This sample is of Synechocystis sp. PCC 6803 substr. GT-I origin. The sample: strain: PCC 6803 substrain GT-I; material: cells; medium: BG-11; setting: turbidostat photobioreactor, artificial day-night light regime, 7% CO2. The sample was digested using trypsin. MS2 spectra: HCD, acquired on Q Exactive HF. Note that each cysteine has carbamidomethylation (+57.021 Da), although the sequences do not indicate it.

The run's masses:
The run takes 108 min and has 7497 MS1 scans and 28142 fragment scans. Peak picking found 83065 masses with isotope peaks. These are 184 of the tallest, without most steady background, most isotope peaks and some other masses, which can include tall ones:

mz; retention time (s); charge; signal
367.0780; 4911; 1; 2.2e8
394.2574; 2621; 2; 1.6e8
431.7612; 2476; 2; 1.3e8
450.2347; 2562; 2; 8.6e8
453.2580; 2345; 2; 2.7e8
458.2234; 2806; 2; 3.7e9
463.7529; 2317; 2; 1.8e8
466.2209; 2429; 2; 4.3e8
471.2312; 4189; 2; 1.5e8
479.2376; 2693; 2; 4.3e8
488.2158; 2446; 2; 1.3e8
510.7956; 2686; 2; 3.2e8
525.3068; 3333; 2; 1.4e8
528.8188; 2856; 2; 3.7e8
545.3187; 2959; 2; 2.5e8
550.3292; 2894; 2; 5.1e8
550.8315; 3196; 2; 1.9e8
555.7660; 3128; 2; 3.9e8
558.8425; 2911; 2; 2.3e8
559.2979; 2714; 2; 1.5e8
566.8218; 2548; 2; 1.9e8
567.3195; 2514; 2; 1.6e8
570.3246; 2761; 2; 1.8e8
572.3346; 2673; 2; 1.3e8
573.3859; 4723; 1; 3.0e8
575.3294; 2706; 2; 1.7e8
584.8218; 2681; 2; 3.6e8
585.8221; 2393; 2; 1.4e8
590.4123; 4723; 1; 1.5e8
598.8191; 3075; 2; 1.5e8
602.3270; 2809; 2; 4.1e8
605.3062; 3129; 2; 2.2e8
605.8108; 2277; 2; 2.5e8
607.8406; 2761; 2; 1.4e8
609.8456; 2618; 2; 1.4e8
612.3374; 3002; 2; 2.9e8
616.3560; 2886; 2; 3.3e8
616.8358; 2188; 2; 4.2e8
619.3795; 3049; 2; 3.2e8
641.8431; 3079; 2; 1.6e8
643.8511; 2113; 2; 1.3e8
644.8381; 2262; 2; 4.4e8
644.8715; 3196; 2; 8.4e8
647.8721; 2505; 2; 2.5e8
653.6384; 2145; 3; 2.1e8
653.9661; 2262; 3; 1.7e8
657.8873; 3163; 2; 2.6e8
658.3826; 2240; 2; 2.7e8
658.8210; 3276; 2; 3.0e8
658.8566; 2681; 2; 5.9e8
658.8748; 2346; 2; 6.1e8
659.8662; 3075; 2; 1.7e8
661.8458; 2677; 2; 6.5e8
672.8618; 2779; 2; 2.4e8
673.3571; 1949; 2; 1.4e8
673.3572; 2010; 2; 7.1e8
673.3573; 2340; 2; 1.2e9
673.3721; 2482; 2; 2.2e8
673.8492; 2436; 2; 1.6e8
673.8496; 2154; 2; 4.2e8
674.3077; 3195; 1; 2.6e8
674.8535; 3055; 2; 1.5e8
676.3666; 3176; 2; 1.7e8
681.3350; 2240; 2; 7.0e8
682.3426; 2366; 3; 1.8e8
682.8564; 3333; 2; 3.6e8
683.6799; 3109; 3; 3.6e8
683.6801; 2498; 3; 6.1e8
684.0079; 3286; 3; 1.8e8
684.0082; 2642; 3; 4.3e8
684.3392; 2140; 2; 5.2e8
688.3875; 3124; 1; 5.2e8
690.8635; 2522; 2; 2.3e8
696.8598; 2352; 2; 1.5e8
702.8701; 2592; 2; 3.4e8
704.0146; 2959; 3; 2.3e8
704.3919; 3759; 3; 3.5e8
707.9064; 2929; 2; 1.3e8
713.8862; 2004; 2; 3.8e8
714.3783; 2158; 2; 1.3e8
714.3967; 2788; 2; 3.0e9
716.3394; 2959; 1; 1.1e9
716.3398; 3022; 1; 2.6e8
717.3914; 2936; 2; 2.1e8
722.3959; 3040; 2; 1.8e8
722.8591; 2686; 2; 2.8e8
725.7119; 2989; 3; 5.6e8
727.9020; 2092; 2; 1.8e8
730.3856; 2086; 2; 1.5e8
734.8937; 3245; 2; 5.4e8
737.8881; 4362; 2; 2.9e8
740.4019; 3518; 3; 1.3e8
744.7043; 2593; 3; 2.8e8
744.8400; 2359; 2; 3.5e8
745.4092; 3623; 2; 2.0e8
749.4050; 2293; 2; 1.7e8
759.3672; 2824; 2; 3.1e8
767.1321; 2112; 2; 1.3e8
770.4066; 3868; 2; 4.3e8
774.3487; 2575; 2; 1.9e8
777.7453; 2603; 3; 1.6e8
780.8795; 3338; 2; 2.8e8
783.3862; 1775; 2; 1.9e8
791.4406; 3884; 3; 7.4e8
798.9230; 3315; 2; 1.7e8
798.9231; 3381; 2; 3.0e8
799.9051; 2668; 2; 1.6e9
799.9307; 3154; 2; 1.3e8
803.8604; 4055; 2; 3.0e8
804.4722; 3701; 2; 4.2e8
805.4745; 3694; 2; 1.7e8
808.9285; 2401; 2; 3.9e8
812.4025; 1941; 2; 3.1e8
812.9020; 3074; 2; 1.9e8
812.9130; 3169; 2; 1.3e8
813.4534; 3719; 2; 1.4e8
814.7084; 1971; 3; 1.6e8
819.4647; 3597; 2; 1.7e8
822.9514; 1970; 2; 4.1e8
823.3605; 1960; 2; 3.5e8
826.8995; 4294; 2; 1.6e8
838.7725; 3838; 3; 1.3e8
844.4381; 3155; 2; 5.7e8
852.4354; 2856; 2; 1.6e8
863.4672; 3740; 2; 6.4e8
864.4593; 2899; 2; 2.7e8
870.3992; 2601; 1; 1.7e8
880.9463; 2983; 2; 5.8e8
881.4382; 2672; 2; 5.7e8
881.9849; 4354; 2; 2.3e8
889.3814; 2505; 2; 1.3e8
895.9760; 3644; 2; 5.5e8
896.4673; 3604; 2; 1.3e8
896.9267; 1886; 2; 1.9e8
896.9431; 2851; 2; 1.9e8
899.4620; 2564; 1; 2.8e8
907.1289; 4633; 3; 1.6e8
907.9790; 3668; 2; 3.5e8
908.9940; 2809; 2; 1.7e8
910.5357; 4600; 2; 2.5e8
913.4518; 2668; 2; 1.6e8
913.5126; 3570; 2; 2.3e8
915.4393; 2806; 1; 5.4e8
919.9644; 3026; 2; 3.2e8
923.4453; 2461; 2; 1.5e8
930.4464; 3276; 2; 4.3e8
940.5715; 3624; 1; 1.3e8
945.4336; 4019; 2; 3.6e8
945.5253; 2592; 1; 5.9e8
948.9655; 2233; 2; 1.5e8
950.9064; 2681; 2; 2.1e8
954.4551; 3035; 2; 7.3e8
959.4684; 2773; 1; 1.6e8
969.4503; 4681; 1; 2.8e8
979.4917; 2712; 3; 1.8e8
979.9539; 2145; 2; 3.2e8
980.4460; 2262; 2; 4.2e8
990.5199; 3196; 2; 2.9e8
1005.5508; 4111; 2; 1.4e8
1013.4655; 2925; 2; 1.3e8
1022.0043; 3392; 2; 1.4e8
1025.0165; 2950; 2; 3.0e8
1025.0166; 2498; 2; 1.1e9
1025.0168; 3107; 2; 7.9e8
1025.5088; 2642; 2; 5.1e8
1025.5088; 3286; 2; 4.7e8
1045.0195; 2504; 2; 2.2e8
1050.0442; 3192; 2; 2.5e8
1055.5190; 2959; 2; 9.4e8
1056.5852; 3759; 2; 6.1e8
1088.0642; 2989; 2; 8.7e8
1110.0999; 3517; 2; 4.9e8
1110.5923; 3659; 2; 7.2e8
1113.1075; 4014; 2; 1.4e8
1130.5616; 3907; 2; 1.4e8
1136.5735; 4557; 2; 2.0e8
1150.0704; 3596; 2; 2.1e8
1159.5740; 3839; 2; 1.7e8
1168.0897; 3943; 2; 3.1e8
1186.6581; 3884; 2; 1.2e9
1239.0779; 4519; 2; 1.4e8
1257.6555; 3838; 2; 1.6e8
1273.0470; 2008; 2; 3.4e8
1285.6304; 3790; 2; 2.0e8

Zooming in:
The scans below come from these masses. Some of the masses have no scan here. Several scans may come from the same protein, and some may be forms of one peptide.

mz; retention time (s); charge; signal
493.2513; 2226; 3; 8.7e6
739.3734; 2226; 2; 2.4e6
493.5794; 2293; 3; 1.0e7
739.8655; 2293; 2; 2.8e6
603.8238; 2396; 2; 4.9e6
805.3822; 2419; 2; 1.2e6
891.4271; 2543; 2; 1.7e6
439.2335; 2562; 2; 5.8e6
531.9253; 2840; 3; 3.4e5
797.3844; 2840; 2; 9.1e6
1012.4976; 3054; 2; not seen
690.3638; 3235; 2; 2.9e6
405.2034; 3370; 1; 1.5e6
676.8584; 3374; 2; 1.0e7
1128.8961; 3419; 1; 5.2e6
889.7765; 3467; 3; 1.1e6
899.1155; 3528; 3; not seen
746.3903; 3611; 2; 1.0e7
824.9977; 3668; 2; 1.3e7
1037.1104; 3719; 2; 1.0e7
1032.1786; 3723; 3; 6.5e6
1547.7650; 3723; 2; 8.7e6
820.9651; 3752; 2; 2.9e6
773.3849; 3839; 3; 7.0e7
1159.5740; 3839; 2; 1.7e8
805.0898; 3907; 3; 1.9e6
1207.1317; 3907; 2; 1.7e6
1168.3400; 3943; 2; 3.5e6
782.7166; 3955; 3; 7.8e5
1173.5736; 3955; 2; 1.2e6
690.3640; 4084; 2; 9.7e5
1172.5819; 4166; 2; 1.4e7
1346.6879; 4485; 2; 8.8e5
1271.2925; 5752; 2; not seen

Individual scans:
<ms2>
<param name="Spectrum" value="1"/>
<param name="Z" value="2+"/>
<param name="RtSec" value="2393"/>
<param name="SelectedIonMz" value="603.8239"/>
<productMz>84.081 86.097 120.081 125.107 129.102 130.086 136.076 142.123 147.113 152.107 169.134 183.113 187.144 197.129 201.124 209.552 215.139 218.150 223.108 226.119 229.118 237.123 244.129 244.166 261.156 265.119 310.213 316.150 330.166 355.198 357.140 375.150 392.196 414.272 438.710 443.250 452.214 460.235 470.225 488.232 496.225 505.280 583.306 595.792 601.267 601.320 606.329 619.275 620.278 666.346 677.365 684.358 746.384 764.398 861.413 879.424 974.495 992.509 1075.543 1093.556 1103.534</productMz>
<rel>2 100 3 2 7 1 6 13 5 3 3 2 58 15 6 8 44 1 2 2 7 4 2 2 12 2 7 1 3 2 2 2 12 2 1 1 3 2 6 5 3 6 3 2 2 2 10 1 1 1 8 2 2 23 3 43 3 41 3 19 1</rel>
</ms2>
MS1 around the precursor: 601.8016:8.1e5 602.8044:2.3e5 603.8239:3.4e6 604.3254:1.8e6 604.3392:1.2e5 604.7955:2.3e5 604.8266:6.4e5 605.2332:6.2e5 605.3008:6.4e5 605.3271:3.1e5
Candidate sequences: {"ITIDSATLMNK": 0.99}
From: 1-deoxy-D-xylulose 5-phosphate reductoisomerase (dxr, Q55663)
Fragment ions: 86.097 is imm L/I, 187.144 is a2, 215.139 is b2, 879.424 is y8, 992.509 is y9, 764.398 is y7, 1093.556 is y10, 197.129 is b2-18, 392.196 is y3, 261.156 is y2, 606.329 is y5, 677.365 is y6, 310.213 is b3-18, 229.118 is internal-ID, 129.102 is y1-18, 505.280 is y4, 201.124 is internal-ID-28, 147.113 is y1, 861.413 is y8-18, 330.166 is internal-TID, 583.306 is b6-18, 1075.543 is y10-18, 974.495 is y9-18, 244.129 is y2-17, 684.358 is b7-18, 84.081 is imm K-17, 601.320 is b6, 746.384 is y7-18, 375.150 is internal-DSAT, 316.150 is internal-IDS, 443.250 is b4, 130.086 is y1-17

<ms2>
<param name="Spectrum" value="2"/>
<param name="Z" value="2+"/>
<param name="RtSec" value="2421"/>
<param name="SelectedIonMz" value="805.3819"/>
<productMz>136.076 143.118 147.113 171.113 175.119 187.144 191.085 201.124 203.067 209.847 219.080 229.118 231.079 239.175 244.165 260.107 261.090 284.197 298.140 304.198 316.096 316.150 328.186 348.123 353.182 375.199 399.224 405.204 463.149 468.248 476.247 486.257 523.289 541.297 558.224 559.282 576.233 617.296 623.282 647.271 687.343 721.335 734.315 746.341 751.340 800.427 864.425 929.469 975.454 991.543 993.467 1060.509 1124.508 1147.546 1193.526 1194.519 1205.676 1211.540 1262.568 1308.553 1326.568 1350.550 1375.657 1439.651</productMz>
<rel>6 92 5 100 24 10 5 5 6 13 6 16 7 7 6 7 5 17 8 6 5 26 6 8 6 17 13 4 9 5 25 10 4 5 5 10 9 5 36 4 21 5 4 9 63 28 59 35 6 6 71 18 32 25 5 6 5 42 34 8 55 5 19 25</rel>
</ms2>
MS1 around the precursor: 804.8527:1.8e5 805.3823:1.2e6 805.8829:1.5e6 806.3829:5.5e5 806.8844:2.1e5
Candidate sequences: {"AVLDSMELQM[+15.9949]TAER": 0.99}
From: Uncharacterized protein slr1128 (slr1128, P72655)
Fragment ions: 171.113 is b2, 143.118 is a2, 993.467 is y8, 751.340 is y6, 864.425 is y7, 1326.568 is y11, 1211.540 is y10, 623.282 is y5, 929.469 is y8-64, 1262.568 is y11-64, 1124.508 is y9, 800.427 is y7-64, 316.150 is internal-LDS, 1439.651 is y12, 1147.546 is y10-64, 476.247 is y4, 175.119 is y1, 687.343 is y6-64, 1375.657 is y12-64, 1060.509 is y9-64, 375.199 is y3, 284.197 is b3, 229.118 is internal-LD, 399.224 is b4, 486.257 is b5, 559.282 is y5-64, 463.149 is internal-DSME, 746.341 is b7, 298.140 is internal-LDS-18, 348.123 is internal-SME, 1308.553 is y11-18, 328.186 is internal-VLD, 975.454 is y8-18, 203.067 is internal-DS, 219.080 is internal-SM, 1194.519 is y10-17, 468.248 is b5-18, 261.090 is internal-ME, 201.124 is internal-LD-28, 1193.526 is y10-18, 191.085 is internal-SM-28, 617.296 is b6, 734.315 is y6-17

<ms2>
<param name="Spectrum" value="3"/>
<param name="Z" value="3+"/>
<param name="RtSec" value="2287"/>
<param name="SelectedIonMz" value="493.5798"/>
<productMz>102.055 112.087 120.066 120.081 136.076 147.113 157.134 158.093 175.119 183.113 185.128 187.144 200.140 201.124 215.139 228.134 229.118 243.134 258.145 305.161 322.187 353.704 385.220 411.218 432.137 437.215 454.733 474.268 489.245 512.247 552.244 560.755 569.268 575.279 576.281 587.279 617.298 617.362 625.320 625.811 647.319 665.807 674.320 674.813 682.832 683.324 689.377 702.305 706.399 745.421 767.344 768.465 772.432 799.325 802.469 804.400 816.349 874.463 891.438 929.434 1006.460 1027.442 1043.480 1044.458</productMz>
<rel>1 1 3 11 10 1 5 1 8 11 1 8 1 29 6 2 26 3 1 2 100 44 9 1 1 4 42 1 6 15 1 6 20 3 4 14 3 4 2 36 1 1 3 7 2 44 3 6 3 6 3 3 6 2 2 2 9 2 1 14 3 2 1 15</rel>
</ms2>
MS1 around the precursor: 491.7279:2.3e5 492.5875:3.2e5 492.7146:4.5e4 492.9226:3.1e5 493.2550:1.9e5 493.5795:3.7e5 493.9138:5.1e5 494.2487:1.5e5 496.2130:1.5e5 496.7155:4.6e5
Candidate sequences: {"IDLNN[+0.9840]SDIRDFR": 0.99}
From: Photosystem II extrinsic protein U (psbU, Q55332)
Fragment ions: 322.187 is y2, 683.324 is y11(2+), 353.704 is y5(2+), 454.733 is y7(2+), 625.811 is y10(2+), 201.124 is a2, 229.118 is b2, 569.268 is y9(2+), 512.247 is y8(2+), 120.081 is imm F, 385.220 is internal-DIR, 175.119 is y1, 674.813 is y11-17(2+), 560.755 is y9-17(2+), 437.215 is y3, 674.320 is y11-18(2+), 617.298 is y10-17(2+), 706.399 is y5, 689.377 is y5-17, 1006.460 is y8-17, 305.161 is y2-17, 804.400 is y6-17, 228.134 is internal-LN, 112.087 is imm R-17, 411.218 is y6(2+), 200.140 is internal-LN-28, 432.137 is internal-NN[+0.9840]SD, 158.093 is y1-17, 891.438 is y7-17

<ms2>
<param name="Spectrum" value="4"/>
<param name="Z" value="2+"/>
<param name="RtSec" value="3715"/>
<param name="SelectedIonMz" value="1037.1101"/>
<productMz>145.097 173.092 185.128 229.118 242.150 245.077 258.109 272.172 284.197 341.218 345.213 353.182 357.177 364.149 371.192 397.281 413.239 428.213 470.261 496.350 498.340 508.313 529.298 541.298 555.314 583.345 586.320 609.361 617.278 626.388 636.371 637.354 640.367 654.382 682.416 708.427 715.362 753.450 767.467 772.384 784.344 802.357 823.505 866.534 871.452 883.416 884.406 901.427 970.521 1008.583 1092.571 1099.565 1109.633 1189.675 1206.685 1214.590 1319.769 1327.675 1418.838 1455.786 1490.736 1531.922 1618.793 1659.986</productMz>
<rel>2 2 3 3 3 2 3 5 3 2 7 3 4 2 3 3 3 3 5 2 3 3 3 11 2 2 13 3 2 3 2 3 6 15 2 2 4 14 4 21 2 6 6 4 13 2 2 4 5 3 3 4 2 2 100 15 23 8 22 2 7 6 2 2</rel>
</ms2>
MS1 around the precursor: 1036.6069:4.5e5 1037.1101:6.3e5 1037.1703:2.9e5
Candidate sequences: no peptide assigned

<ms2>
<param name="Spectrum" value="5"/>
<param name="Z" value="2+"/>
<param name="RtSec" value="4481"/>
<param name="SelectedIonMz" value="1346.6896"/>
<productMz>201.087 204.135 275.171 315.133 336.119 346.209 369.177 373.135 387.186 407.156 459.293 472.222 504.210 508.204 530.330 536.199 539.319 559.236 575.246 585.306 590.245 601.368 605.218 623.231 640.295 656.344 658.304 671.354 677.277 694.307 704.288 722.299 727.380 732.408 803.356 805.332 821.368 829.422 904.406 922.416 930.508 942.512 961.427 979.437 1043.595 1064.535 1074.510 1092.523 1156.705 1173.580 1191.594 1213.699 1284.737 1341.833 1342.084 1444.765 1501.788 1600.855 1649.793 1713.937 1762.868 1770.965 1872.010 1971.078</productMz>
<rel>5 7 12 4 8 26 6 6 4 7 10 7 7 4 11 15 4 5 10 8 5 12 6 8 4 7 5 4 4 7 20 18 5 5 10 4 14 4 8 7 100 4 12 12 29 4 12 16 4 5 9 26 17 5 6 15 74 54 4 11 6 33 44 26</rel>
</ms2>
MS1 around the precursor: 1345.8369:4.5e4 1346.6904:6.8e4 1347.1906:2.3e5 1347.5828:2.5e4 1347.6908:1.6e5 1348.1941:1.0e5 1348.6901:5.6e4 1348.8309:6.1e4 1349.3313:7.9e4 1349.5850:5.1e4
Candidate sequences: {"YGDAESVVTGIVGCAGLLPTMAAIAAGK": 0.99}
From: 1-deoxy-D-xylulose 5-phosphate reductoisomerase (dxr, Q55663)
Fragment ions: 930.508 is y10, 1501.788 is y16, 1600.855 is y17, 1872.010 is y20, 1770.965 is y19, 1043.595 is y11, 1213.699 is y13, 346.209 is y4, 1971.078 is y21, 704.288 is b7-18, 722.299 is b7, 1284.737 is y14, 1092.523 is b11, 536.199 is b5, 1444.765 is y15, 821.368 is b8, 979.437 is b10, 1074.510 is b11-18, 601.368 is y7, 275.171 is y3, 961.427 is b10-18, 530.330 is y6, 1713.937 is y18, 459.293 is y5, 803.356 is b8-18, 1191.594 is b12, 585.306 is internal-PTMAAI, 623.231 is b6, 904.406 is b9-18, 336.119 is b3, 472.222 is internal-PTMAA, 407.156 is b4, 204.135 is y2, 922.416 is b9, 694.307 is a7, 605.218 is b6-18, 1762.868 is b18, 373.135 is internal-GDAE, 732.408 is y8, 1173.580 is b12-18, 201.087 is internal-AE, 1649.793 is b17, 508.204 is a5, 387.186 is internal-AESV

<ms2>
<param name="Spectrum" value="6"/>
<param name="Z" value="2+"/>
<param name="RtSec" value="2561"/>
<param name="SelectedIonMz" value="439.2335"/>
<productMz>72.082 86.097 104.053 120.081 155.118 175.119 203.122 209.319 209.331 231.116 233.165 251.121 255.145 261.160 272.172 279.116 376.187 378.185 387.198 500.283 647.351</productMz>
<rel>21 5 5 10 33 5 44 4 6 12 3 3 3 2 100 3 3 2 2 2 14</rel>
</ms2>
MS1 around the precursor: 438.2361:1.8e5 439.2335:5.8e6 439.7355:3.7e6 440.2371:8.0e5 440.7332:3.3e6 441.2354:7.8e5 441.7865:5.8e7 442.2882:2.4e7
Candidate sequences: {"VMFLDPR": 0.99}
From: Uncharacterized protein slr1128 (slr1128, P72655)
Fragment ions: 272.172 is y2, 203.122 is a2, 72.082 is imm V, 647.351 is y5, 231.116 is b2, 120.081 is imm F, 175.119 is y1, 104.053 is imm M, 86.097 is imm L/I, 233.165 is internal-FL-28, 376.187 is internal-FLD, 255.145 is y2-17, 251.121 is internal-MF-28, 279.116 is internal-MF, 500.283 is y4, 261.160 is internal-FL, 378.185 is b3, 387.198 is y3

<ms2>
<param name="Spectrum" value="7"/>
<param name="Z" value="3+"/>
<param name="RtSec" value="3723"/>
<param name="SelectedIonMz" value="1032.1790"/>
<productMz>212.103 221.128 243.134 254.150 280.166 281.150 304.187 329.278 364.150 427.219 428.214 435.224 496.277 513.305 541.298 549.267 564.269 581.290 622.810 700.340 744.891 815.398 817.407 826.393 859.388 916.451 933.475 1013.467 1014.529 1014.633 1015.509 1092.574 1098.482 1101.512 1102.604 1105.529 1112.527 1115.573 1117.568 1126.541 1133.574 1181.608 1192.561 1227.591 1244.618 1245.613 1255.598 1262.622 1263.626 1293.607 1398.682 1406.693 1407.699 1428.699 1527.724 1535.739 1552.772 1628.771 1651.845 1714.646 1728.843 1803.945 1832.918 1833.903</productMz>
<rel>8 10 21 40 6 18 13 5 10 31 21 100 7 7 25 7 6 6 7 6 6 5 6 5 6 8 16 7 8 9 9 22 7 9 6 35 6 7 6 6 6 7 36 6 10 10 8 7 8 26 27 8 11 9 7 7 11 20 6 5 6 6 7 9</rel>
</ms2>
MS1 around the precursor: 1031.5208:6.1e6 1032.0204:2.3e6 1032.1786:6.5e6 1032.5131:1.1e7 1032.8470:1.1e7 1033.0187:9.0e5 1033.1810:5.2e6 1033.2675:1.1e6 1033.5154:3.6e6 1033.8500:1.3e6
Candidate sequences: {"LEANLGSFTVTEPSIELTSGDDRINPGVY": 0.99}
From: Photosystem II extrinsic protein U (psbU, Q55332)
Fragment ions: 435.224 is y4, 254.150 is internal-PGV, 1192.561 is y11, 1105.529 is y10, 427.219 is internal-VTEP, 1398.682 is b27-18(2+), 1293.607 is y12, 541.298 is b5, 243.134 is b2, 428.214 is b4, 281.150 is y2, 933.475 is b9, 1407.699 is b27(2+), 1245.613 is b12-17, 1244.618 is b12-18, 1015.509 is b10-17, 1428.699 is b14-18, 1406.693 is y13, 212.103 is internal-NP, 916.451 is b9-17, 1014.529 is b10-18, 1263.626 is b12 isotope, 1262.622 is b12, 1832.918 is y17, 549.267 is y5, 513.305 is a5, 1115.573 is b11-18, 1535.739 is y14, 581.290 is b6-17, 1133.574 is b11, 815.398 is b8-17

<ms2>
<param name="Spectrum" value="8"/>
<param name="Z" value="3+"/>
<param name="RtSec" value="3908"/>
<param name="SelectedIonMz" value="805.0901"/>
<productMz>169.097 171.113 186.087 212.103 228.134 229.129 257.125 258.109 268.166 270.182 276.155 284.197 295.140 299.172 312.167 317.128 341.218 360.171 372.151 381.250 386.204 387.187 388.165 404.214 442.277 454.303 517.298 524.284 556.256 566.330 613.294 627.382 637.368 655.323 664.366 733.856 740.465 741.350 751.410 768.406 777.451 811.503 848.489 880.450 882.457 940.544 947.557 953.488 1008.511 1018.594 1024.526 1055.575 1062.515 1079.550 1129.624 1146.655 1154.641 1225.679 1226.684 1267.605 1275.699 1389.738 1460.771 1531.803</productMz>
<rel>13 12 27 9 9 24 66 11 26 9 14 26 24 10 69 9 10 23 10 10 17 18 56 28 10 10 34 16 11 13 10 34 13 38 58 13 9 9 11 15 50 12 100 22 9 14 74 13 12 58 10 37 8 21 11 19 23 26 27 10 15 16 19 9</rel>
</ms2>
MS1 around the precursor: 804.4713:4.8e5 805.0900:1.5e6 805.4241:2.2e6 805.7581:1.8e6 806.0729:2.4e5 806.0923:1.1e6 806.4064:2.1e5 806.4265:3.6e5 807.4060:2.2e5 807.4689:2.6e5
Candidate sequences: {"AGGAMPAVLNAANEQAVALFLQEK": 0.99}
From: 1-deoxy-D-xylulose 5-phosphate reductoisomerase (dxr, Q55663)
Fragment ions: 848.489 is y7, 947.557 is y8, 257.125 is b4, 664.366 is y5, 1018.594 is y9, 388.165 is b5, 777.451 is y6, 655.323 is b8, 517.298 is y4, 404.214 is y3, 186.087 is b3, 284.197 is internal-AVL, 268.166 is internal-PAV, 229.129 is a4, 360.171 is a5, 1460.771 is y13, 1146.655 is y10, 387.187 is y3-17, 386.204 is y3-18, 1389.738 is y12, 768.406 is b9, 1275.699 is y11, 276.155 is y2, 953.488 is b11, 169.097 is internal-PA, 566.330 is internal-PAVLNA, 171.113 is internal-AV, 556.256 is b7, 1129.624 is y10-17, 258.109 is internal-EQ, 1024.526 is b12, 1267.605 is b14, 381.250 is internal-PAVL, 372.151 is internal-NEQ, 299.172 is internal-LNA, 1531.803 is y14, 317.128 is internal-GGAM, 228.134 is internal-LN, 882.457 is b10

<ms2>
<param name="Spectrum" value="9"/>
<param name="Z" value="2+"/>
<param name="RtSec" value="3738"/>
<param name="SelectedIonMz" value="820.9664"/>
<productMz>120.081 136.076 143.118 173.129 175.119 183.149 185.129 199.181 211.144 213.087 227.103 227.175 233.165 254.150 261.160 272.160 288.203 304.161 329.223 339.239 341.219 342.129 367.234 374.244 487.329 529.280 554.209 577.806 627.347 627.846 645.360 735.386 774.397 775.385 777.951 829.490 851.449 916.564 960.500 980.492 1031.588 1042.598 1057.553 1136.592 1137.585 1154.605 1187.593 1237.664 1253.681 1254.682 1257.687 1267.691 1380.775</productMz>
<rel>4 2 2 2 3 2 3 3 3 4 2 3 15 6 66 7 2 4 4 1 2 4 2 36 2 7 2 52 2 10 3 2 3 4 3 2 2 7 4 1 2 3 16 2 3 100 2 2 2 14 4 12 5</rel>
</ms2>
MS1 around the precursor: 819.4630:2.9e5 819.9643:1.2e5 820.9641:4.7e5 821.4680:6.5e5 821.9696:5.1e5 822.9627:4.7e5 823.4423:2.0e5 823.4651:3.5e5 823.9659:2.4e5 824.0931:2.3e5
Candidate sequences: {"IFILPPSVEVLEER": 0.99}
From: Guanylate kinase (gmk, P72648)
Fragment ions: 1154.605 is y10, 261.160 is b2, 577.806 is y10(2+), 374.244 is b3, 1057.553 is y9, 233.165 is a2, 1267.691 is y11, 529.280 is y9(2+), 1380.775 is y12, 120.081 is imm F, 960.500 is y8, 304.161 is y2, 1137.585 is y10-17, 211.144 is internal-LP, 645.360 is y5, 175.119 is y1, 774.397 is y6, 199.181 is internal-IL-28, 227.175 is internal-IL, 1136.592 is y10-18, 183.149 is internal-LP-28, 487.329 is b4, 627.347 is y5-18

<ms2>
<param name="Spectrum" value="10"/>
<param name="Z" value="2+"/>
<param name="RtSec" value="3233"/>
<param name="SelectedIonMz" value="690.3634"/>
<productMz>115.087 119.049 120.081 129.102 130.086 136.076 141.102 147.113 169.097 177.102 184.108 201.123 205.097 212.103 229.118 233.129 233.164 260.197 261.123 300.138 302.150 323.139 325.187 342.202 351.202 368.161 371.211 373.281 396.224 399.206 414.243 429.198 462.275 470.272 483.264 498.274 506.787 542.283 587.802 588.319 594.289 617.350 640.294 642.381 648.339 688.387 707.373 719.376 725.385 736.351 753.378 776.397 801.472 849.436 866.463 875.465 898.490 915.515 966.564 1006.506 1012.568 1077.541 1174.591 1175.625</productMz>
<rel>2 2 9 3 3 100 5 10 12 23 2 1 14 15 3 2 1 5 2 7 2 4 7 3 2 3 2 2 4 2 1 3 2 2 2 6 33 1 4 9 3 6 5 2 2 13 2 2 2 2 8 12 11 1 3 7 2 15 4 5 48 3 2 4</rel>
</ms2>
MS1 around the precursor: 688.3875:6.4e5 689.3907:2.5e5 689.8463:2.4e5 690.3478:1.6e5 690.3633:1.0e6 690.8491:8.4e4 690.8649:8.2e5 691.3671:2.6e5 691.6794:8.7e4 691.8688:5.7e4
Candidate sequences: {"GFYPNLAS[+27.9949]EIIK": 0.90}
From: Photosystem II extrinsic protein U (psbU, Q55332)
Fragment ions: 136.076 is imm Y, 1012.568 is y9, 506.787 is y9(2+), 177.102 is a2, 212.103 is internal-PN, 915.515 is y8, 205.097 is b2, 688.387 is y6, 801.472 is y7, 147.113 is y1, 588.319 is y10(2+), 120.081 is imm F, 325.187 is internal-PNL, 498.274 is y9-17(2+), 617.350 is y5, 260.197 is y2, 640.294 is internal-PNLAS[+27.9949]E, 1175.625 is y10, 396.224 is internal-PNLA, 130.086 is y1-17, 129.102 is y1-18, 368.161 is b3, 429.198 is internal-LAS[+27.9949]E, 233.129 is internal-YP-28, 184.108 is internal-PN-28, 898.490 is y8-17, 373.281 is y3, 261.123 is internal-YP

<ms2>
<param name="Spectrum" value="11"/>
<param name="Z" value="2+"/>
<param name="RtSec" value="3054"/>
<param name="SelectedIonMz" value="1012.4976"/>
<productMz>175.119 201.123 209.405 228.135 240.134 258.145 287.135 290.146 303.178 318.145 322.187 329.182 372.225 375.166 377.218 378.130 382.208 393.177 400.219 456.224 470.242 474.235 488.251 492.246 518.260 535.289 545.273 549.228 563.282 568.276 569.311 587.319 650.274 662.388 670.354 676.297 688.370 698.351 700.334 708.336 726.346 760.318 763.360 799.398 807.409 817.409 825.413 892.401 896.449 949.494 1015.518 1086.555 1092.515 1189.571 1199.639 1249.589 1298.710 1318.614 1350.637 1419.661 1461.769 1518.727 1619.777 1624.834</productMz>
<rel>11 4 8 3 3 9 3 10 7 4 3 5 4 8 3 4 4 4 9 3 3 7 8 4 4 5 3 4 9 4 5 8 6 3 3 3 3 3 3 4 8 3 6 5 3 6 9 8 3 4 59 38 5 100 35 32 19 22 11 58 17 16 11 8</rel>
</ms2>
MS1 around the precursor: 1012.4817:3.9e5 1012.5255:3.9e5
Candidate sequences: {"LGSFTVTEPSIELTSGDDR": 0.99}
From: Photosystem II extrinsic protein U (psbU, Q55332)
Fragment ions: 1189.571 is y11, 1419.661 is y13, 1318.614 is y12, 1518.727 is y14, 1619.777 is y15, 175.119 is y1, 290.146 is y2, 258.145 is b3, 587.319 is b6-18, 488.251 is b5-18, 892.401 is y8, 763.360 is y7, 650.274 is y6, 817.409 is b8-18, 1092.515 is y10, 549.228 is y5, 201.123 is internal-TV, 393.177 is internal-GSFT, 240.134 is b3-18, 688.370 is b7-18

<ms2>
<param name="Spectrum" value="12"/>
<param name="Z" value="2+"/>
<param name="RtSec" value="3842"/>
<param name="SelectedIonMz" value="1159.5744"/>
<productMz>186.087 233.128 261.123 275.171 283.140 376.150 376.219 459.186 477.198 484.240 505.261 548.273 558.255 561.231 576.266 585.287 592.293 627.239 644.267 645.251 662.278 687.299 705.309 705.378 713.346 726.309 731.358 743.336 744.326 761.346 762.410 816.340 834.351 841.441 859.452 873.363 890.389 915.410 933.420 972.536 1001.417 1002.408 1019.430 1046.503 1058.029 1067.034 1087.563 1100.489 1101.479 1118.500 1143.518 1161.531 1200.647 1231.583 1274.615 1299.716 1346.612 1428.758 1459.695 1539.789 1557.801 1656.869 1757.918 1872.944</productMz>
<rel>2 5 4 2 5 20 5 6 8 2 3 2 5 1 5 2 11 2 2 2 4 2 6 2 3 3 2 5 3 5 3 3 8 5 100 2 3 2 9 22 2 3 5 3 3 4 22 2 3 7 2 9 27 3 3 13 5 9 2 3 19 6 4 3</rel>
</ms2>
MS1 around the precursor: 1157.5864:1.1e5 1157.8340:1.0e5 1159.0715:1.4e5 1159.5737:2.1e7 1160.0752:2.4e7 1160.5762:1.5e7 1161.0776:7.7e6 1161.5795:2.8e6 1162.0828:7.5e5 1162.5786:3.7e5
Candidate sequences: {"NAPYDTVEEVLDIPGLSETQK": 0.99}
From: Photosystem II extrinsic protein U (psbU, Q55332)
Fragment ions: 859.452 is y8, 1200.647 is y11, 972.536 is y9, 1087.563 is y10, 376.150 is internal-PYD, 1557.801 is y14, 1299.716 is y12, 592.293 is y5, 1428.758 is y13, 477.198 is internal-PYDT, 1118.500 is b10, 705.309 is internal-PYDTVE, 1656.869 is y15, 761.346 is b7, 841.441 is y8-18, 376.219 is y3, 1019.430 is b9, 576.266 is internal-PYDTV, 233.128 is internal-PY-28, 283.140 is b3, 1346.612 is b12, 743.336 is b7-18, 1067.034 is y19(2+), 1757.918 is y16, 261.123 is internal-PY, 662.278 is b6, 505.261 is y4, 1872.944 is y17, 1002.408 is b9-17, 1101.479 is b10-17, 744.326 is b7-17, 1539.789 is y14-18, 890.389 is b8, 1058.029 is y19-18(2+), 1231.583 is b11, 1459.695 is b13, 644.267 is b6-18, 873.363 is b8-17, 645.251 is b6-17, 1100.489 is b10-18, 705.378 is y6, 186.087 is b2, 585.287 is internal-PGLSET, 1001.417 is b9-18, 275.171 is y2, 484.240 is internal-PGLSE, 561.231 is b5

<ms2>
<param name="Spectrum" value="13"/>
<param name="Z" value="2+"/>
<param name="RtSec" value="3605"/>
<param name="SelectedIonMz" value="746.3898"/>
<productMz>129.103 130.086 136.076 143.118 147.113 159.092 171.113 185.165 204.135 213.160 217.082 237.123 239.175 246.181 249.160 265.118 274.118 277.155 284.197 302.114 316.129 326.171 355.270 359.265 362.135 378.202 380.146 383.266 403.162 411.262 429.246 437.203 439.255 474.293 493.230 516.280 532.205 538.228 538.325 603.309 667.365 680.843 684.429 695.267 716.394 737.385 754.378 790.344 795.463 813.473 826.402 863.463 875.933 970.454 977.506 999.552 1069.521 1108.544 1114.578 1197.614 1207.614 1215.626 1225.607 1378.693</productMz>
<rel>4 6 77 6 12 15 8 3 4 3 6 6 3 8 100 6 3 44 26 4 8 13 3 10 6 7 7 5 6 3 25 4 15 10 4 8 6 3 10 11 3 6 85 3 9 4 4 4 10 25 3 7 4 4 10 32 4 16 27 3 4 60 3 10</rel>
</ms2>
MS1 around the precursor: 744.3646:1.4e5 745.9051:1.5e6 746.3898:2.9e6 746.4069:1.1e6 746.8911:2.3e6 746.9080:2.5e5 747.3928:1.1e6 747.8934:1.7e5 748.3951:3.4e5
Candidate sequences: {"IYTDWEPLDLVK": 0.99}
From: 1-deoxy-D-xylulose 5-phosphate reductoisomerase (dxr, Q55663)
Fragment ions: 249.160 is a2, 684.429 is y6, 136.076 is imm Y, 1215.626 is y10, 277.155 is b2, 999.552 is y8, 1114.578 is y9, 813.473 is y7, 439.255 is internal-PLDL, 159.092 is imm W, 326.171 is internal-PLD, 147.113 is y1, 474.293 is y4, 359.265 is y3, 795.463 is y7-18, 1378.693 is y11, 538.325 is internal-PLDLV, 316.129 is internal-WE, 246.181 is y2, 378.202 is b3, 380.146 is internal-YTD, 217.082 is internal-TD, 265.118 is internal-YT, 403.162 is internal-TDW, 532.205 is internal-TDWE, 680.843 is y11-18(2+), 362.135 is internal-YTD-18, 237.123 is internal-YT-28, 130.086 is y1-17, 737.385 is prec-18(2+), 302.114 is internal-DW, 129.103 is y1-18, 493.230 is b4, 790.344 is b6-18, 185.165 is internal-LV-28, 213.160 is internal-LV, 1197.614 is y10-18, 274.118 is internal-DW-28
Probably mixed in: GLLVMNFLSSPGAGK, 2+, precursor 745.91. Ions: 171.113 is b2, 204.135 is y2, 284.197 is b3, 383.266 is b4, 429.246 is y5, 516.280 is y6, 603.309 is y7, 716.394 is y8, 863.463 is y9, 977.506 is y10, 1108.544 is y11, 1207.614 is y12

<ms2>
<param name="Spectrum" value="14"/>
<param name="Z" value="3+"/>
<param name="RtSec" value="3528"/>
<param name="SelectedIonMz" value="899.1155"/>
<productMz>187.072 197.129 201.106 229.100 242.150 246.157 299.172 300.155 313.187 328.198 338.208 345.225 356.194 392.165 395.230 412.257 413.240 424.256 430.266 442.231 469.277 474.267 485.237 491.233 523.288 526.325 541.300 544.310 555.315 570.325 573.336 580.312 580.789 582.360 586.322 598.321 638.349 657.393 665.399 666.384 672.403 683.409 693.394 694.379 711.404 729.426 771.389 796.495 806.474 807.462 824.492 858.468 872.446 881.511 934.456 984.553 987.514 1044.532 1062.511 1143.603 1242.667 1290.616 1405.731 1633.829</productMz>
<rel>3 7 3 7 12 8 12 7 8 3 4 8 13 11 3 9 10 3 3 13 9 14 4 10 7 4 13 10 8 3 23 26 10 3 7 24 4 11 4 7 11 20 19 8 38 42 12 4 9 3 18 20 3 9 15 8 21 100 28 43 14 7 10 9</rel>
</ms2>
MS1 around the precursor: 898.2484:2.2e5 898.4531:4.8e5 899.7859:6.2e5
Candidate sequences: {"AAVAELTDYQPMYVVGEEGVVEVAR": 0.99}
From: 1-deoxy-D-xylulose 5-phosphate reductoisomerase (dxr, Q55663)
Fragment ions: 1044.532 is y10, 1143.603 is y11, 729.426 is y7, 1062.511 is b10, 573.336 is y5, 987.514 is y9, 858.468 is y8, 934.456 is b9, 474.267 is y4, 1242.667 is y12, 442.231 is b5, 242.150 is b3, 771.389 is b8, 392.165 is internal-PMY, 672.403 is y6, 491.233 is internal-PMYV, 1405.731 is y13, 413.240 is internal-VAEL, 1633.829 is y15, 345.225 is y3, 246.157 is y2, 313.187 is b4, 555.315 is b6, 1290.616 is b12, 229.100 is internal-PM, 300.155 is internal-VAE, 638.349 is b7-18, 328.198 is y3-17, 187.072 is internal-GE, 201.106 is internal-PM-28, 872.446 is y16-18(2+)

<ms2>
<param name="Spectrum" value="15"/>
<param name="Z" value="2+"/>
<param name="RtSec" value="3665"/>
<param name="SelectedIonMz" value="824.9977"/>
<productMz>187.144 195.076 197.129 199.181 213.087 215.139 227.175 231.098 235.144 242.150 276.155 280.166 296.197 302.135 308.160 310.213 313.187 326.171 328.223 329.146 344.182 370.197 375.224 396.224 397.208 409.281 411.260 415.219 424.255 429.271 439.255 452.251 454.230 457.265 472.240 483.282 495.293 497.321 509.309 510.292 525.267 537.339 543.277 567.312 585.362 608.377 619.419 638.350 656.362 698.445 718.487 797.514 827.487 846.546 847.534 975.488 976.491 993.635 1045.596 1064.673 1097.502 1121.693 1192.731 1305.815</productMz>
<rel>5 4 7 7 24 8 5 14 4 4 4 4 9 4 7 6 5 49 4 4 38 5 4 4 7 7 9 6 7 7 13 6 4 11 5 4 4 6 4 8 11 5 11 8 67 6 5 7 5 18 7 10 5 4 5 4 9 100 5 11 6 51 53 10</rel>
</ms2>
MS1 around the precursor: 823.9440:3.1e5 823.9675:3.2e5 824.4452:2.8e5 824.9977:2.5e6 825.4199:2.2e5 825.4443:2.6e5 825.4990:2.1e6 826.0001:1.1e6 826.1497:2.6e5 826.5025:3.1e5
Candidate sequences: {"ETLIAGAPVVLPLVEK": 0.99}
From: 1-deoxy-D-xylulose 5-phosphate reductoisomerase (dxr, Q55663)
Fragment ions: 993.635 is y9, 585.362 is y5, 1192.731 is y12, 1121.693 is y11, 326.171 is b3-18, 344.182 is b3, 213.087 is b2-18, 698.445 is y6, 231.098 is b2, 439.255 is b4-18, 1064.673 is y10, 457.265 is b4, 797.514 is y7, 1305.815 is y13, 296.197 is internal-PVV, 215.139 is internal-TL, 567.312 is b6-18, 510.292 is b5-18, 409.281 is internal-PVVL, 429.271 is a4, 197.129 is internal-PV, 638.350 is b7-18, 199.181 is internal-LI-28, 497.321 is y9(2+), 310.213 is internal-VLP, 656.362 is b7, 187.144 is internal-TL-28, 619.419 is internal-PVVLPL, 313.187 is internal-IAGA, 227.175 is internal-LI, 276.155 is y2, 242.150 is internal-IAG, 328.223 is internal-TLI, 375.224 is y3

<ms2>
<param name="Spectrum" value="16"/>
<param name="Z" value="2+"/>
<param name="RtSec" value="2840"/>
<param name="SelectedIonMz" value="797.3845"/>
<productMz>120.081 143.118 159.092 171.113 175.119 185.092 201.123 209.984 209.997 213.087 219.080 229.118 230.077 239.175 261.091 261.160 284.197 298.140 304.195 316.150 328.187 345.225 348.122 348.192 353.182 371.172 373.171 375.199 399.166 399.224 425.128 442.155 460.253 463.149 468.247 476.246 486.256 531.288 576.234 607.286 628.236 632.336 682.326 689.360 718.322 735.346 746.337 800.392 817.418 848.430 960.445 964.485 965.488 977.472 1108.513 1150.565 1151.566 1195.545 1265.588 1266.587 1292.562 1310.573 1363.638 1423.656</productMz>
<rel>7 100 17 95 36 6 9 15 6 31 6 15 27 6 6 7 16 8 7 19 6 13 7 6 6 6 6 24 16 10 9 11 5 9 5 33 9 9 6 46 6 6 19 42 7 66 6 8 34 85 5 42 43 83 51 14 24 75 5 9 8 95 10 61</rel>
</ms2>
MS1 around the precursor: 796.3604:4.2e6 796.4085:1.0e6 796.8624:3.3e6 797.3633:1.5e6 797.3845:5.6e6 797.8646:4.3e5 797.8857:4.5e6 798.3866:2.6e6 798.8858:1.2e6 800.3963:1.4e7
Relative to scan 2, the neutral mass is about 15.99 Da lighter. Recurring here: that scan's b2, b3, b4, b5, b7, y1, y3 and y4. Moved by the same mass: that scan's y5 to 607.286, y6 to 735.346, y7 to 848.430, y8 to 977.472, y9 to 1108.513.
Candidate sequences: {"AVLDSMELQMTAER": 0.99}
From: Uncharacterized protein slr1128 (slr1128, P72655)
Fragment ions: 143.118 is a2, 171.113 is b2, 1310.573 is y11, 848.430 is y7, 977.472 is y8, 1195.545 is y10, 735.346 is y6, 1423.656 is y12, 1108.513 is y9, 607.286 is y5, 175.119 is y1, 476.246 is y4, 375.199 is y3, 316.150 is internal-LDS, 284.197 is b3, 229.118 is internal-LD, 399.224 is b4, 486.256 is b5, 201.123 is internal-LD-28, 463.149 is internal-DSME, 298.140 is internal-LDS-18, 1292.562 is y11-18, 348.122 is internal-SME, 718.322 is y6-17, 328.187 is internal-VLD, 746.337 is b7, 261.091 is internal-ME, 219.080 is internal-SM, 960.445 is y8-17, 468.247 is b5-18
Probably mixed in: DNPDWFQGTADAVR, 2+, precursor 796.36. Ions: 230.077 is b2, 345.225 is y3, 442.155 is b4, 460.253 is y4, 531.288 is y5, 628.236 is b5, 632.336 is y6, 689.360 is y7, 817.418 is y8, 964.485 is y9, 1150.565 is y10, 1265.588 is y11

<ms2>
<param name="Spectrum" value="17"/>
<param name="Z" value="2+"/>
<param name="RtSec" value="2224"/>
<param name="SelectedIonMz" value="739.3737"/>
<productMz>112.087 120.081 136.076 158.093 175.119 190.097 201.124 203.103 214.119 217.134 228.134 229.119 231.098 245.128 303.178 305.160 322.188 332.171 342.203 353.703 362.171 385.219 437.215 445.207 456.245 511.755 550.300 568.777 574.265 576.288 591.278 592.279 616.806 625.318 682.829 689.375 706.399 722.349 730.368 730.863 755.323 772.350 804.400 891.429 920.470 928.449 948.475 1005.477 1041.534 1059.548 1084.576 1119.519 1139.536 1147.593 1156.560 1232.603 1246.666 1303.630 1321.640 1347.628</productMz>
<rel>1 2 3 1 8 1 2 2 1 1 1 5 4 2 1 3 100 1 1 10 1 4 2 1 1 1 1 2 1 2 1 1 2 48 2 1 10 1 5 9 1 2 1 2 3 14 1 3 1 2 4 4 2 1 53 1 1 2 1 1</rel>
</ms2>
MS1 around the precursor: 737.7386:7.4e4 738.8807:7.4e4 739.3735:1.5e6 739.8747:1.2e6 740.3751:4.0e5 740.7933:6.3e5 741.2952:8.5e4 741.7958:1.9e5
Compared with scan 3, the neutral mass is about 0.98 Da lighter. Recurring here: that scan's b2, y1, y2, y3 and y5. Moved by the same mass, divided by the ion's charge: that scan's y8(2+) to 511.755, y9(2+) to 568.777, y10(2+) to 625.318, y11(2+) to 682.829.
Candidate sequences: {"IDLNNSDIRDFR": 0.95}
From: Photosystem II extrinsic protein U (psbU, Q55332)
Fragment ions: 322.188 is y2, 1156.560 is b10, 625.318 is y10(2+), 706.399 is y5, 730.863 is prec-17(2+), 175.119 is y1, 229.119 is b2, 730.368 is prec-18(2+), 1119.519 is y9-17, 385.219 is internal-DIR, 1005.477 is y8-17, 305.160 is y2-17, 616.806 is y10-17(2+), 201.124 is a2, 891.429 is y7-17, 437.215 is y3, 772.350 is b7, 1139.536 is b10-17, 576.288 is y4-17, 1303.630 is b11, 682.829 is y11(2+), 120.081 is imm F, 568.777 is y9(2+), 804.400 is y6-17, 228.134 is internal-LN, 689.375 is y5-17, 755.323 is b7-17, 1232.603 is y10-17, 342.203 is b3, 1347.628 is y11-17, 511.755 is y8(2+), 1041.534 is b9, 112.087 is imm R-17, 158.093 is y1-17, 456.245 is b4

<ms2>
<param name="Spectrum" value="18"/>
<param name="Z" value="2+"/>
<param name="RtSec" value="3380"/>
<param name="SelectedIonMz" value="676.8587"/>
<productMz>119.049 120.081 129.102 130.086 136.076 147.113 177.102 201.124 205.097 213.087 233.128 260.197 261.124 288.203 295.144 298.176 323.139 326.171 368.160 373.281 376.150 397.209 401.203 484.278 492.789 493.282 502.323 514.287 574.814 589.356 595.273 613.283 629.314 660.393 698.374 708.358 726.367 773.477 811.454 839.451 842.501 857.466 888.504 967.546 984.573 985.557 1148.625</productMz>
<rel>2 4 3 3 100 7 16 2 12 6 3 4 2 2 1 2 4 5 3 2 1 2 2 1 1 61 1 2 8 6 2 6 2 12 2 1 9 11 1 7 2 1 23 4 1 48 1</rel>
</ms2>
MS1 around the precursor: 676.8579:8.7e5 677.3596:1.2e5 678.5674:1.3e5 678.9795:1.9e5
Relative to scan 10, this peptide measures about 27.01 Da lighter. Recurring here: that scan's b2, b3, y1, y2 and y3. Moved by the same mass, divided by the ion's charge: scan 10's y8 to 888.504, y9 to 985.557, y9(2+) to 493.282, y10 to 1148.625, y10(2+) to 574.814.
Candidate sequences: {"GFYPN[+0.9840]LASEIIK": 0.99}
From: Photosystem II extrinsic protein U (psbU, Q55332)
Fragment ions: 136.076 is imm Y, 493.282 is y9(2+), 985.557 is y9, 888.504 is y8, 177.102 is a2, 205.097 is b2, 660.393 is y6, 773.477 is y7, 574.814 is y10(2+), 147.113 is y1, 613.283 is internal-PN[+0.9840]LASE, 213.087 is internal-PN[+0.9840], 589.356 is y5, 326.171 is internal-PN[+0.9840]L, 967.546 is y9-18, 120.081 is imm F, 260.197 is y2, 130.086 is y1-17, 129.102 is y1-18, 368.160 is b3, 233.128 is internal-YP-28, 397.209 is internal-PN[+0.9840]LA, 373.281 is y3, 401.203 is internal-LASE, 261.124 is internal-YP, 502.323 is y4, 376.150 is internal-YPN[+0.9840], 484.278 is y9-18(2+), 1148.625 is y10

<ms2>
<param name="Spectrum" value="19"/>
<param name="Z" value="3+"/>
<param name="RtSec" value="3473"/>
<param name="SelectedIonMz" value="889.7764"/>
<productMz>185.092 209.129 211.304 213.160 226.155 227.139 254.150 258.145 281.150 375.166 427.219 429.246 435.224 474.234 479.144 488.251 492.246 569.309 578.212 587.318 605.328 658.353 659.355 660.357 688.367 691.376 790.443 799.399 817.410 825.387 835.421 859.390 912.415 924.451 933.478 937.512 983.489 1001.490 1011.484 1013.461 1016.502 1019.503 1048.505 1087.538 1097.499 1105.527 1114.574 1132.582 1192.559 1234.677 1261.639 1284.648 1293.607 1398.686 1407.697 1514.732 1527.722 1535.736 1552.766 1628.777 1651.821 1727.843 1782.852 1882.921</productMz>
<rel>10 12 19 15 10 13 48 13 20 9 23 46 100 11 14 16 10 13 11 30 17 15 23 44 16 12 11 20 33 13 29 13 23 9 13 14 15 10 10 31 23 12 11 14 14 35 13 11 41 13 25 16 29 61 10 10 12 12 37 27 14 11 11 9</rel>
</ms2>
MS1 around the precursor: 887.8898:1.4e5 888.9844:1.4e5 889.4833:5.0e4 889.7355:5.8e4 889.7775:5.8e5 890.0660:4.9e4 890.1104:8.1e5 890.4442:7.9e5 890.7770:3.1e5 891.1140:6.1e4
Relative to scan 7, this peptide measures about 427.21 Da lighter. The peaks in common include scan 7's y2, y4, y10, y11, y12 and y14. Moved by the same mass: scan 7's b12 to 835.421 (b8 here).
Candidate sequences: {"LGSFTVTEPSIELTSGDDRINPGVY": 0.99}
From: Photosystem II extrinsic protein U (psbU, Q55332)
Fragment ions: 435.224 is y4, 254.150 is internal-PGV, 1192.559 is y11, 1105.527 is y10, 817.410 is b8-18, 587.318 is b6-18, 1293.607 is y12, 835.421 is b8, 1261.639 is b12, 427.219 is internal-VTEP, 281.150 is y2, 605.328 is b6, 488.251 is b5-18, 688.367 is b7-18, 1114.574 is b11-18, 258.145 is b3, 933.478 is y8, 1019.503 is b10, 1535.736 is y14, 1048.505 is y9, 1132.582 is b11, 1001.490 is b10-18

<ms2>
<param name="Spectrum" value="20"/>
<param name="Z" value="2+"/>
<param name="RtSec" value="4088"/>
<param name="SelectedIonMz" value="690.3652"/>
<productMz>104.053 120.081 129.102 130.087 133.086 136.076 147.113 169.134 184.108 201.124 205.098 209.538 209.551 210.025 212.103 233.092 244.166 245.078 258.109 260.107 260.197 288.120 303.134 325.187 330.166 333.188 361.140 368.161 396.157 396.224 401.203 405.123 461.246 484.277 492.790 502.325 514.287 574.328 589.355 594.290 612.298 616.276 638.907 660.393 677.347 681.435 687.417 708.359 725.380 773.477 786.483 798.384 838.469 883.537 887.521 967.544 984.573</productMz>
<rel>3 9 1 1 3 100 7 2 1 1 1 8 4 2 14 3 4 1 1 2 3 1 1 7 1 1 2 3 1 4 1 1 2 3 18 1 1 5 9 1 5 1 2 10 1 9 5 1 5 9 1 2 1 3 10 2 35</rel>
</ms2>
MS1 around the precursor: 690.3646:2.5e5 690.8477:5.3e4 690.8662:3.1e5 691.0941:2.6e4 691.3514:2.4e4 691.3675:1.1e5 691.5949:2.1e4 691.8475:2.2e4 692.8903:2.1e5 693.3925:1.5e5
Against scan 18, this peptide measures about 27.01 Da heavier. The peaks in common include scan 18's y1, y2, y4, y5, y6 and y7.
Candidate sequences: {"[+27.9949]-GFYPNLASEIIK": 0.85, "something else": 0.15}
From: Photosystem II extrinsic protein U (psbU, Q55332)
Fragment ions: 136.076 is imm Y, 984.573 is y9, 492.790 is y9(2+), 212.103 is internal-PN, 887.521 is y8, 660.393 is y6, 773.477 is y7, 120.081 is imm F, 589.355 is y5, 147.113 is y1, 325.187 is internal-PNL, 574.328 is y10(2+), 612.298 is internal-PNLASE, 396.224 is internal-PNLA, 260.197 is y2, 368.161 is a3, 484.277 is y9-17(2+), 233.092 is b2, 967.544 is y9-17, 396.157 is b3, 401.203 is internal-LASE, 184.108 is internal-PN-28, 130.087 is y1-17, 502.325 is y4, 129.102 is y1-18, 205.098 is a2, 288.120 is internal-ASE, 330.166 is internal-SEI

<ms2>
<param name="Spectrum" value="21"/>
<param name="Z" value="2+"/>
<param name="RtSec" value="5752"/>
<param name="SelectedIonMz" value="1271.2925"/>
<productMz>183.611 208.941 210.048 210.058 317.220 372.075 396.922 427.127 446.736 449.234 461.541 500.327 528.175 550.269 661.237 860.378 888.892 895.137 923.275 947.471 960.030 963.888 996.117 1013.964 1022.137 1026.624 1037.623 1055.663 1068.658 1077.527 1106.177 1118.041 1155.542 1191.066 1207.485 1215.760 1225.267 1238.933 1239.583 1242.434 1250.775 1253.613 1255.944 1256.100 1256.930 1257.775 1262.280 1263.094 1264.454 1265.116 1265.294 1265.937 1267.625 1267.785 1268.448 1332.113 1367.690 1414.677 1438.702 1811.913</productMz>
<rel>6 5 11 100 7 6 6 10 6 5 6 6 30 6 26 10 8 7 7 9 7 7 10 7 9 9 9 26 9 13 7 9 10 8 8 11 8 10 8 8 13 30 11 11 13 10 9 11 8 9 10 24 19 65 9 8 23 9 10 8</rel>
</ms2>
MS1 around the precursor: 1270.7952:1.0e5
Candidate sequences: not identified

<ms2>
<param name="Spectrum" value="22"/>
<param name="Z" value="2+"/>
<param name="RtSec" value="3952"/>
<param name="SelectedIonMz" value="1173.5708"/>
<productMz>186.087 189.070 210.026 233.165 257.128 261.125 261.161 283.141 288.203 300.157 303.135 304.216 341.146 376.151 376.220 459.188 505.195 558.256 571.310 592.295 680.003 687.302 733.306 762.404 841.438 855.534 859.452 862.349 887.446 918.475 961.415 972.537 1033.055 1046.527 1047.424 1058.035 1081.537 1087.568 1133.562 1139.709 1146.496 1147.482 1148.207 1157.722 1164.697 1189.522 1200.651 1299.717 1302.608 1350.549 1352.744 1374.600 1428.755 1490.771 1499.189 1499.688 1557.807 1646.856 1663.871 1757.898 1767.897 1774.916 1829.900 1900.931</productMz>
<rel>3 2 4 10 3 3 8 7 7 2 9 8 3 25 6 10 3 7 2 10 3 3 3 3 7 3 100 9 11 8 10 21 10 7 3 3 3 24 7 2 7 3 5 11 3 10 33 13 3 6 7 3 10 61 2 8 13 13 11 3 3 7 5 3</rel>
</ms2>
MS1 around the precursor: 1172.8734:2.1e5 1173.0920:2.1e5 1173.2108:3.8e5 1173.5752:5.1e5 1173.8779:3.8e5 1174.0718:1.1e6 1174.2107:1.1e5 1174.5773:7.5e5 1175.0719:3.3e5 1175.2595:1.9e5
Compared with scan 12, the neutral mass is about 27.99 Da heavier. Shared peaks include that scan's y5, y8, y9, y10, y11, y12, y13 and y14. Shifted by that mass: scan 12's b9 to 1047.424, b10 to 1146.496, b12 to 1374.600, y17 to 1900.931.
Candidate sequences: {"NAPYDT[+27.9949]VEEVLDIPGLSETQK": 0.85, "something else": 0.15}
From: Photosystem II extrinsic protein U (psbU, Q55332)
Fragment ions: 859.452 is y8, 1200.651 is y11, 376.151 is internal-PYD, 1087.568 is y10, 972.537 is y9, 1299.717 is y12, 1557.807 is y14, 1428.755 is y13, 592.295 is y5, 1146.496 is b10, 841.438 is y8-18, 283.141 is b3, 376.220 is y3, 762.404 is y7, 1374.600 is b12, 505.195 is internal-PYDT[+27.9949], 1900.931 is y17, 733.306 is internal-PYDT[+27.9949]VE, 1767.897 is y16-18, 186.087 is b2, 261.125 is internal-PY, 1047.424 is b9

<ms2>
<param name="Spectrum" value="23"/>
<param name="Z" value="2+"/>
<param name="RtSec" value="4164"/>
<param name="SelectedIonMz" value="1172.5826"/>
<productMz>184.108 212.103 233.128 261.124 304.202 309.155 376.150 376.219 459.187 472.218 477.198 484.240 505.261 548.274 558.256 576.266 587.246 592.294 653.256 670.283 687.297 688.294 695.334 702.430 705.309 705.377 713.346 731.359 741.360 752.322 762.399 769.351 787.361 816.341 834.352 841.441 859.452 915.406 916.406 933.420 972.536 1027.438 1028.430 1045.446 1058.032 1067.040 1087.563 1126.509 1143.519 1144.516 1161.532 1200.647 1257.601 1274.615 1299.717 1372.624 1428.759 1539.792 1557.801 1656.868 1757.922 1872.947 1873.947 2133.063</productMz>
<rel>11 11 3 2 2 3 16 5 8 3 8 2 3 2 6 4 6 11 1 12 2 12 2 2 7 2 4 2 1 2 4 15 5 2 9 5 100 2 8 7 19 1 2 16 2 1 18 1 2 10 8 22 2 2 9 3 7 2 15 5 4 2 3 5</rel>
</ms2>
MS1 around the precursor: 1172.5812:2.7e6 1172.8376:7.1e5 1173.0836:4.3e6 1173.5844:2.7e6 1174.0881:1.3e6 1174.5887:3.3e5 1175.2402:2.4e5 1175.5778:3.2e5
Relative to scan 12, the neutral mass is about 26.02 Da heavier. The peaks in common include that scan's y11, y12, y13, y14, y15, y16, y17 and y19(2+). Moved by the same mass: that scan's b2 to 212.103, b3 to 309.155, b5 to 587.246, b6 to 688.294, b7 to 787.361.
Candidate sequences: {"[+26.0157]-NAPYDTVEEVLDIPGLSETQK": 0.80, "something else": 0.20}
From: Photosystem II extrinsic protein U (psbU, Q55332), if the peptide is right
Fragment ions: 859.452 is y8, 1200.647 is y11, 972.536 is y9, 1087.563 is y10, 376.150 is internal-PYD, 1045.446 is b9, 1557.801 is y14, 769.351 is b7-18, 688.294 is b6, 670.283 is b6-18, 212.103 is b2, 592.294 is y5, 184.108 is a2, 1144.516 is b10, 1299.717 is y12, 477.198 is internal-PYDT, 916.406 is b8, 1428.759 is y13, 705.309 is internal-PYDTVE, 587.246 is b5, 1656.868 is y15, 841.441 is y8-18, 376.219 is y3, 787.361 is b7, 2133.063 is y19, 1757.922 is y16, 576.266 is internal-PYDTV, 762.399 is y7, 505.261 is y4, 233.128 is internal-PY-28, 1873.947 is y17 isotope, 309.155 is b3, 472.218 is b4, 1372.624 is b12, 1539.792 is y14-18, 1872.947 is y17, 1257.601 is b11, 484.240 is internal-PGLSE, 261.124 is internal-PY, 1058.032 is y19-18(2+), 705.377 is y6, 1028.430 is b9-17, 1067.040 is y19(2+), 1027.438 is b9-18, 1126.509 is b10-18

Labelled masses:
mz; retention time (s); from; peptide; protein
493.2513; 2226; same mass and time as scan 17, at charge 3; IDLNNSDIRDFR; psbU
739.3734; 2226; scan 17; IDLNNSDIRDFR; psbU
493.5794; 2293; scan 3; IDLNN[+0.9840]SDIRDFR; psbU
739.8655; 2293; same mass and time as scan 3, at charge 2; IDLNN[+0.9840]SDIRDFR; psbU
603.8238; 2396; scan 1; ITIDSATLMNK; dxr
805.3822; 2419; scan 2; AVLDSMELQM[+15.9949]TAER; slr1128
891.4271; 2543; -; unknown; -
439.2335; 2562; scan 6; VMFLDPR; slr1128
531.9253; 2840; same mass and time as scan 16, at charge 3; AVLDSMELQMTAER; slr1128
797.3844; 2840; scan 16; AVLDSMELQMTAER; slr1128
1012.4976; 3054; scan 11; LGSFTVTEPSIELTSGDDR; psbU
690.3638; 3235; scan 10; GFYPNLAS[+27.9949]EIIK; psbU
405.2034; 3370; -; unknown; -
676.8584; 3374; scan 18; GFYPN[+0.9840]LASEIIK; psbU
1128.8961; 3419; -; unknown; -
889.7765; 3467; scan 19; LGSFTVTEPSIELTSGDDRINPGVY; psbU
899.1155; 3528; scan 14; AAVAELTDYQPMYVVGEEGVVEVAR; dxr
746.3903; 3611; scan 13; IYTDWEPLDLVK; dxr
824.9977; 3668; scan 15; ETLIAGAPVVLPLVEK; dxr
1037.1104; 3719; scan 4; unknown; -
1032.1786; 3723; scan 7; LEANLGSFTVTEPSIELTSGDDRINPGVY; psbU
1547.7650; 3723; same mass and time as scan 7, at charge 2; LEANLGSFTVTEPSIELTSGDDRINPGVY; psbU
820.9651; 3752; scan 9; IFILPPSVEVLEER; gmk
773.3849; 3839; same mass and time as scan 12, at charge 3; NAPYDTVEEVLDIPGLSETQK; psbU
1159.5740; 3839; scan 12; NAPYDTVEEVLDIPGLSETQK; psbU
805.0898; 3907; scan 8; AGGAMPAVLNAANEQAVALFLQEK; dxr
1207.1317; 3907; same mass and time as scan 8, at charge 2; AGGAMPAVLNAANEQAVALFLQEK; dxr
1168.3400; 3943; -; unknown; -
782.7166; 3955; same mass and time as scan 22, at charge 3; NAPYDT[+27.9949]VEEVLDIPGLSETQK; psbU
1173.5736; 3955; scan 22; NAPYDT[+27.9949]VEEVLDIPGLSETQK; psbU
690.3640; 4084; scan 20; [+27.9949]-GFYPNLASEIIK; psbU
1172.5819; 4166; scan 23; [+26.0157]-NAPYDTVEEVLDIPGLSETQK (uncertain); psbU, if the peptide is right
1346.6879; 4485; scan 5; YGDAESVVTGIVGCAGLLPTMAAIAAGK; dxr
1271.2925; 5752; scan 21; unknown; -

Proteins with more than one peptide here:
- Scans 1, 5, 8, 13, 14 and 15: 6 peptides of 1-deoxy-D-xylulose 5-phosphate reductoisomerase (dxr, Q55663). These scans cover residues 68-120, 128-143, 210-220, 282-293 and 319-342 of its 394 residues.
- Scans 2, 6 and 16: 2 peptides of Uncharacterized protein slr1128 (slr1128, P72655). These scans cover residues 167-180 and 280-286 of its 321 residues.
- Scans 3, 7, 10, 11, 12, 17, 18, 19, 20 and 22: 6 peptides of Photosystem II extrinsic protein U (psbU, Q55332). These scans cover residues 53-64, 68-100 and 103-131 of its 131 residues. Scan 23 may belong here too.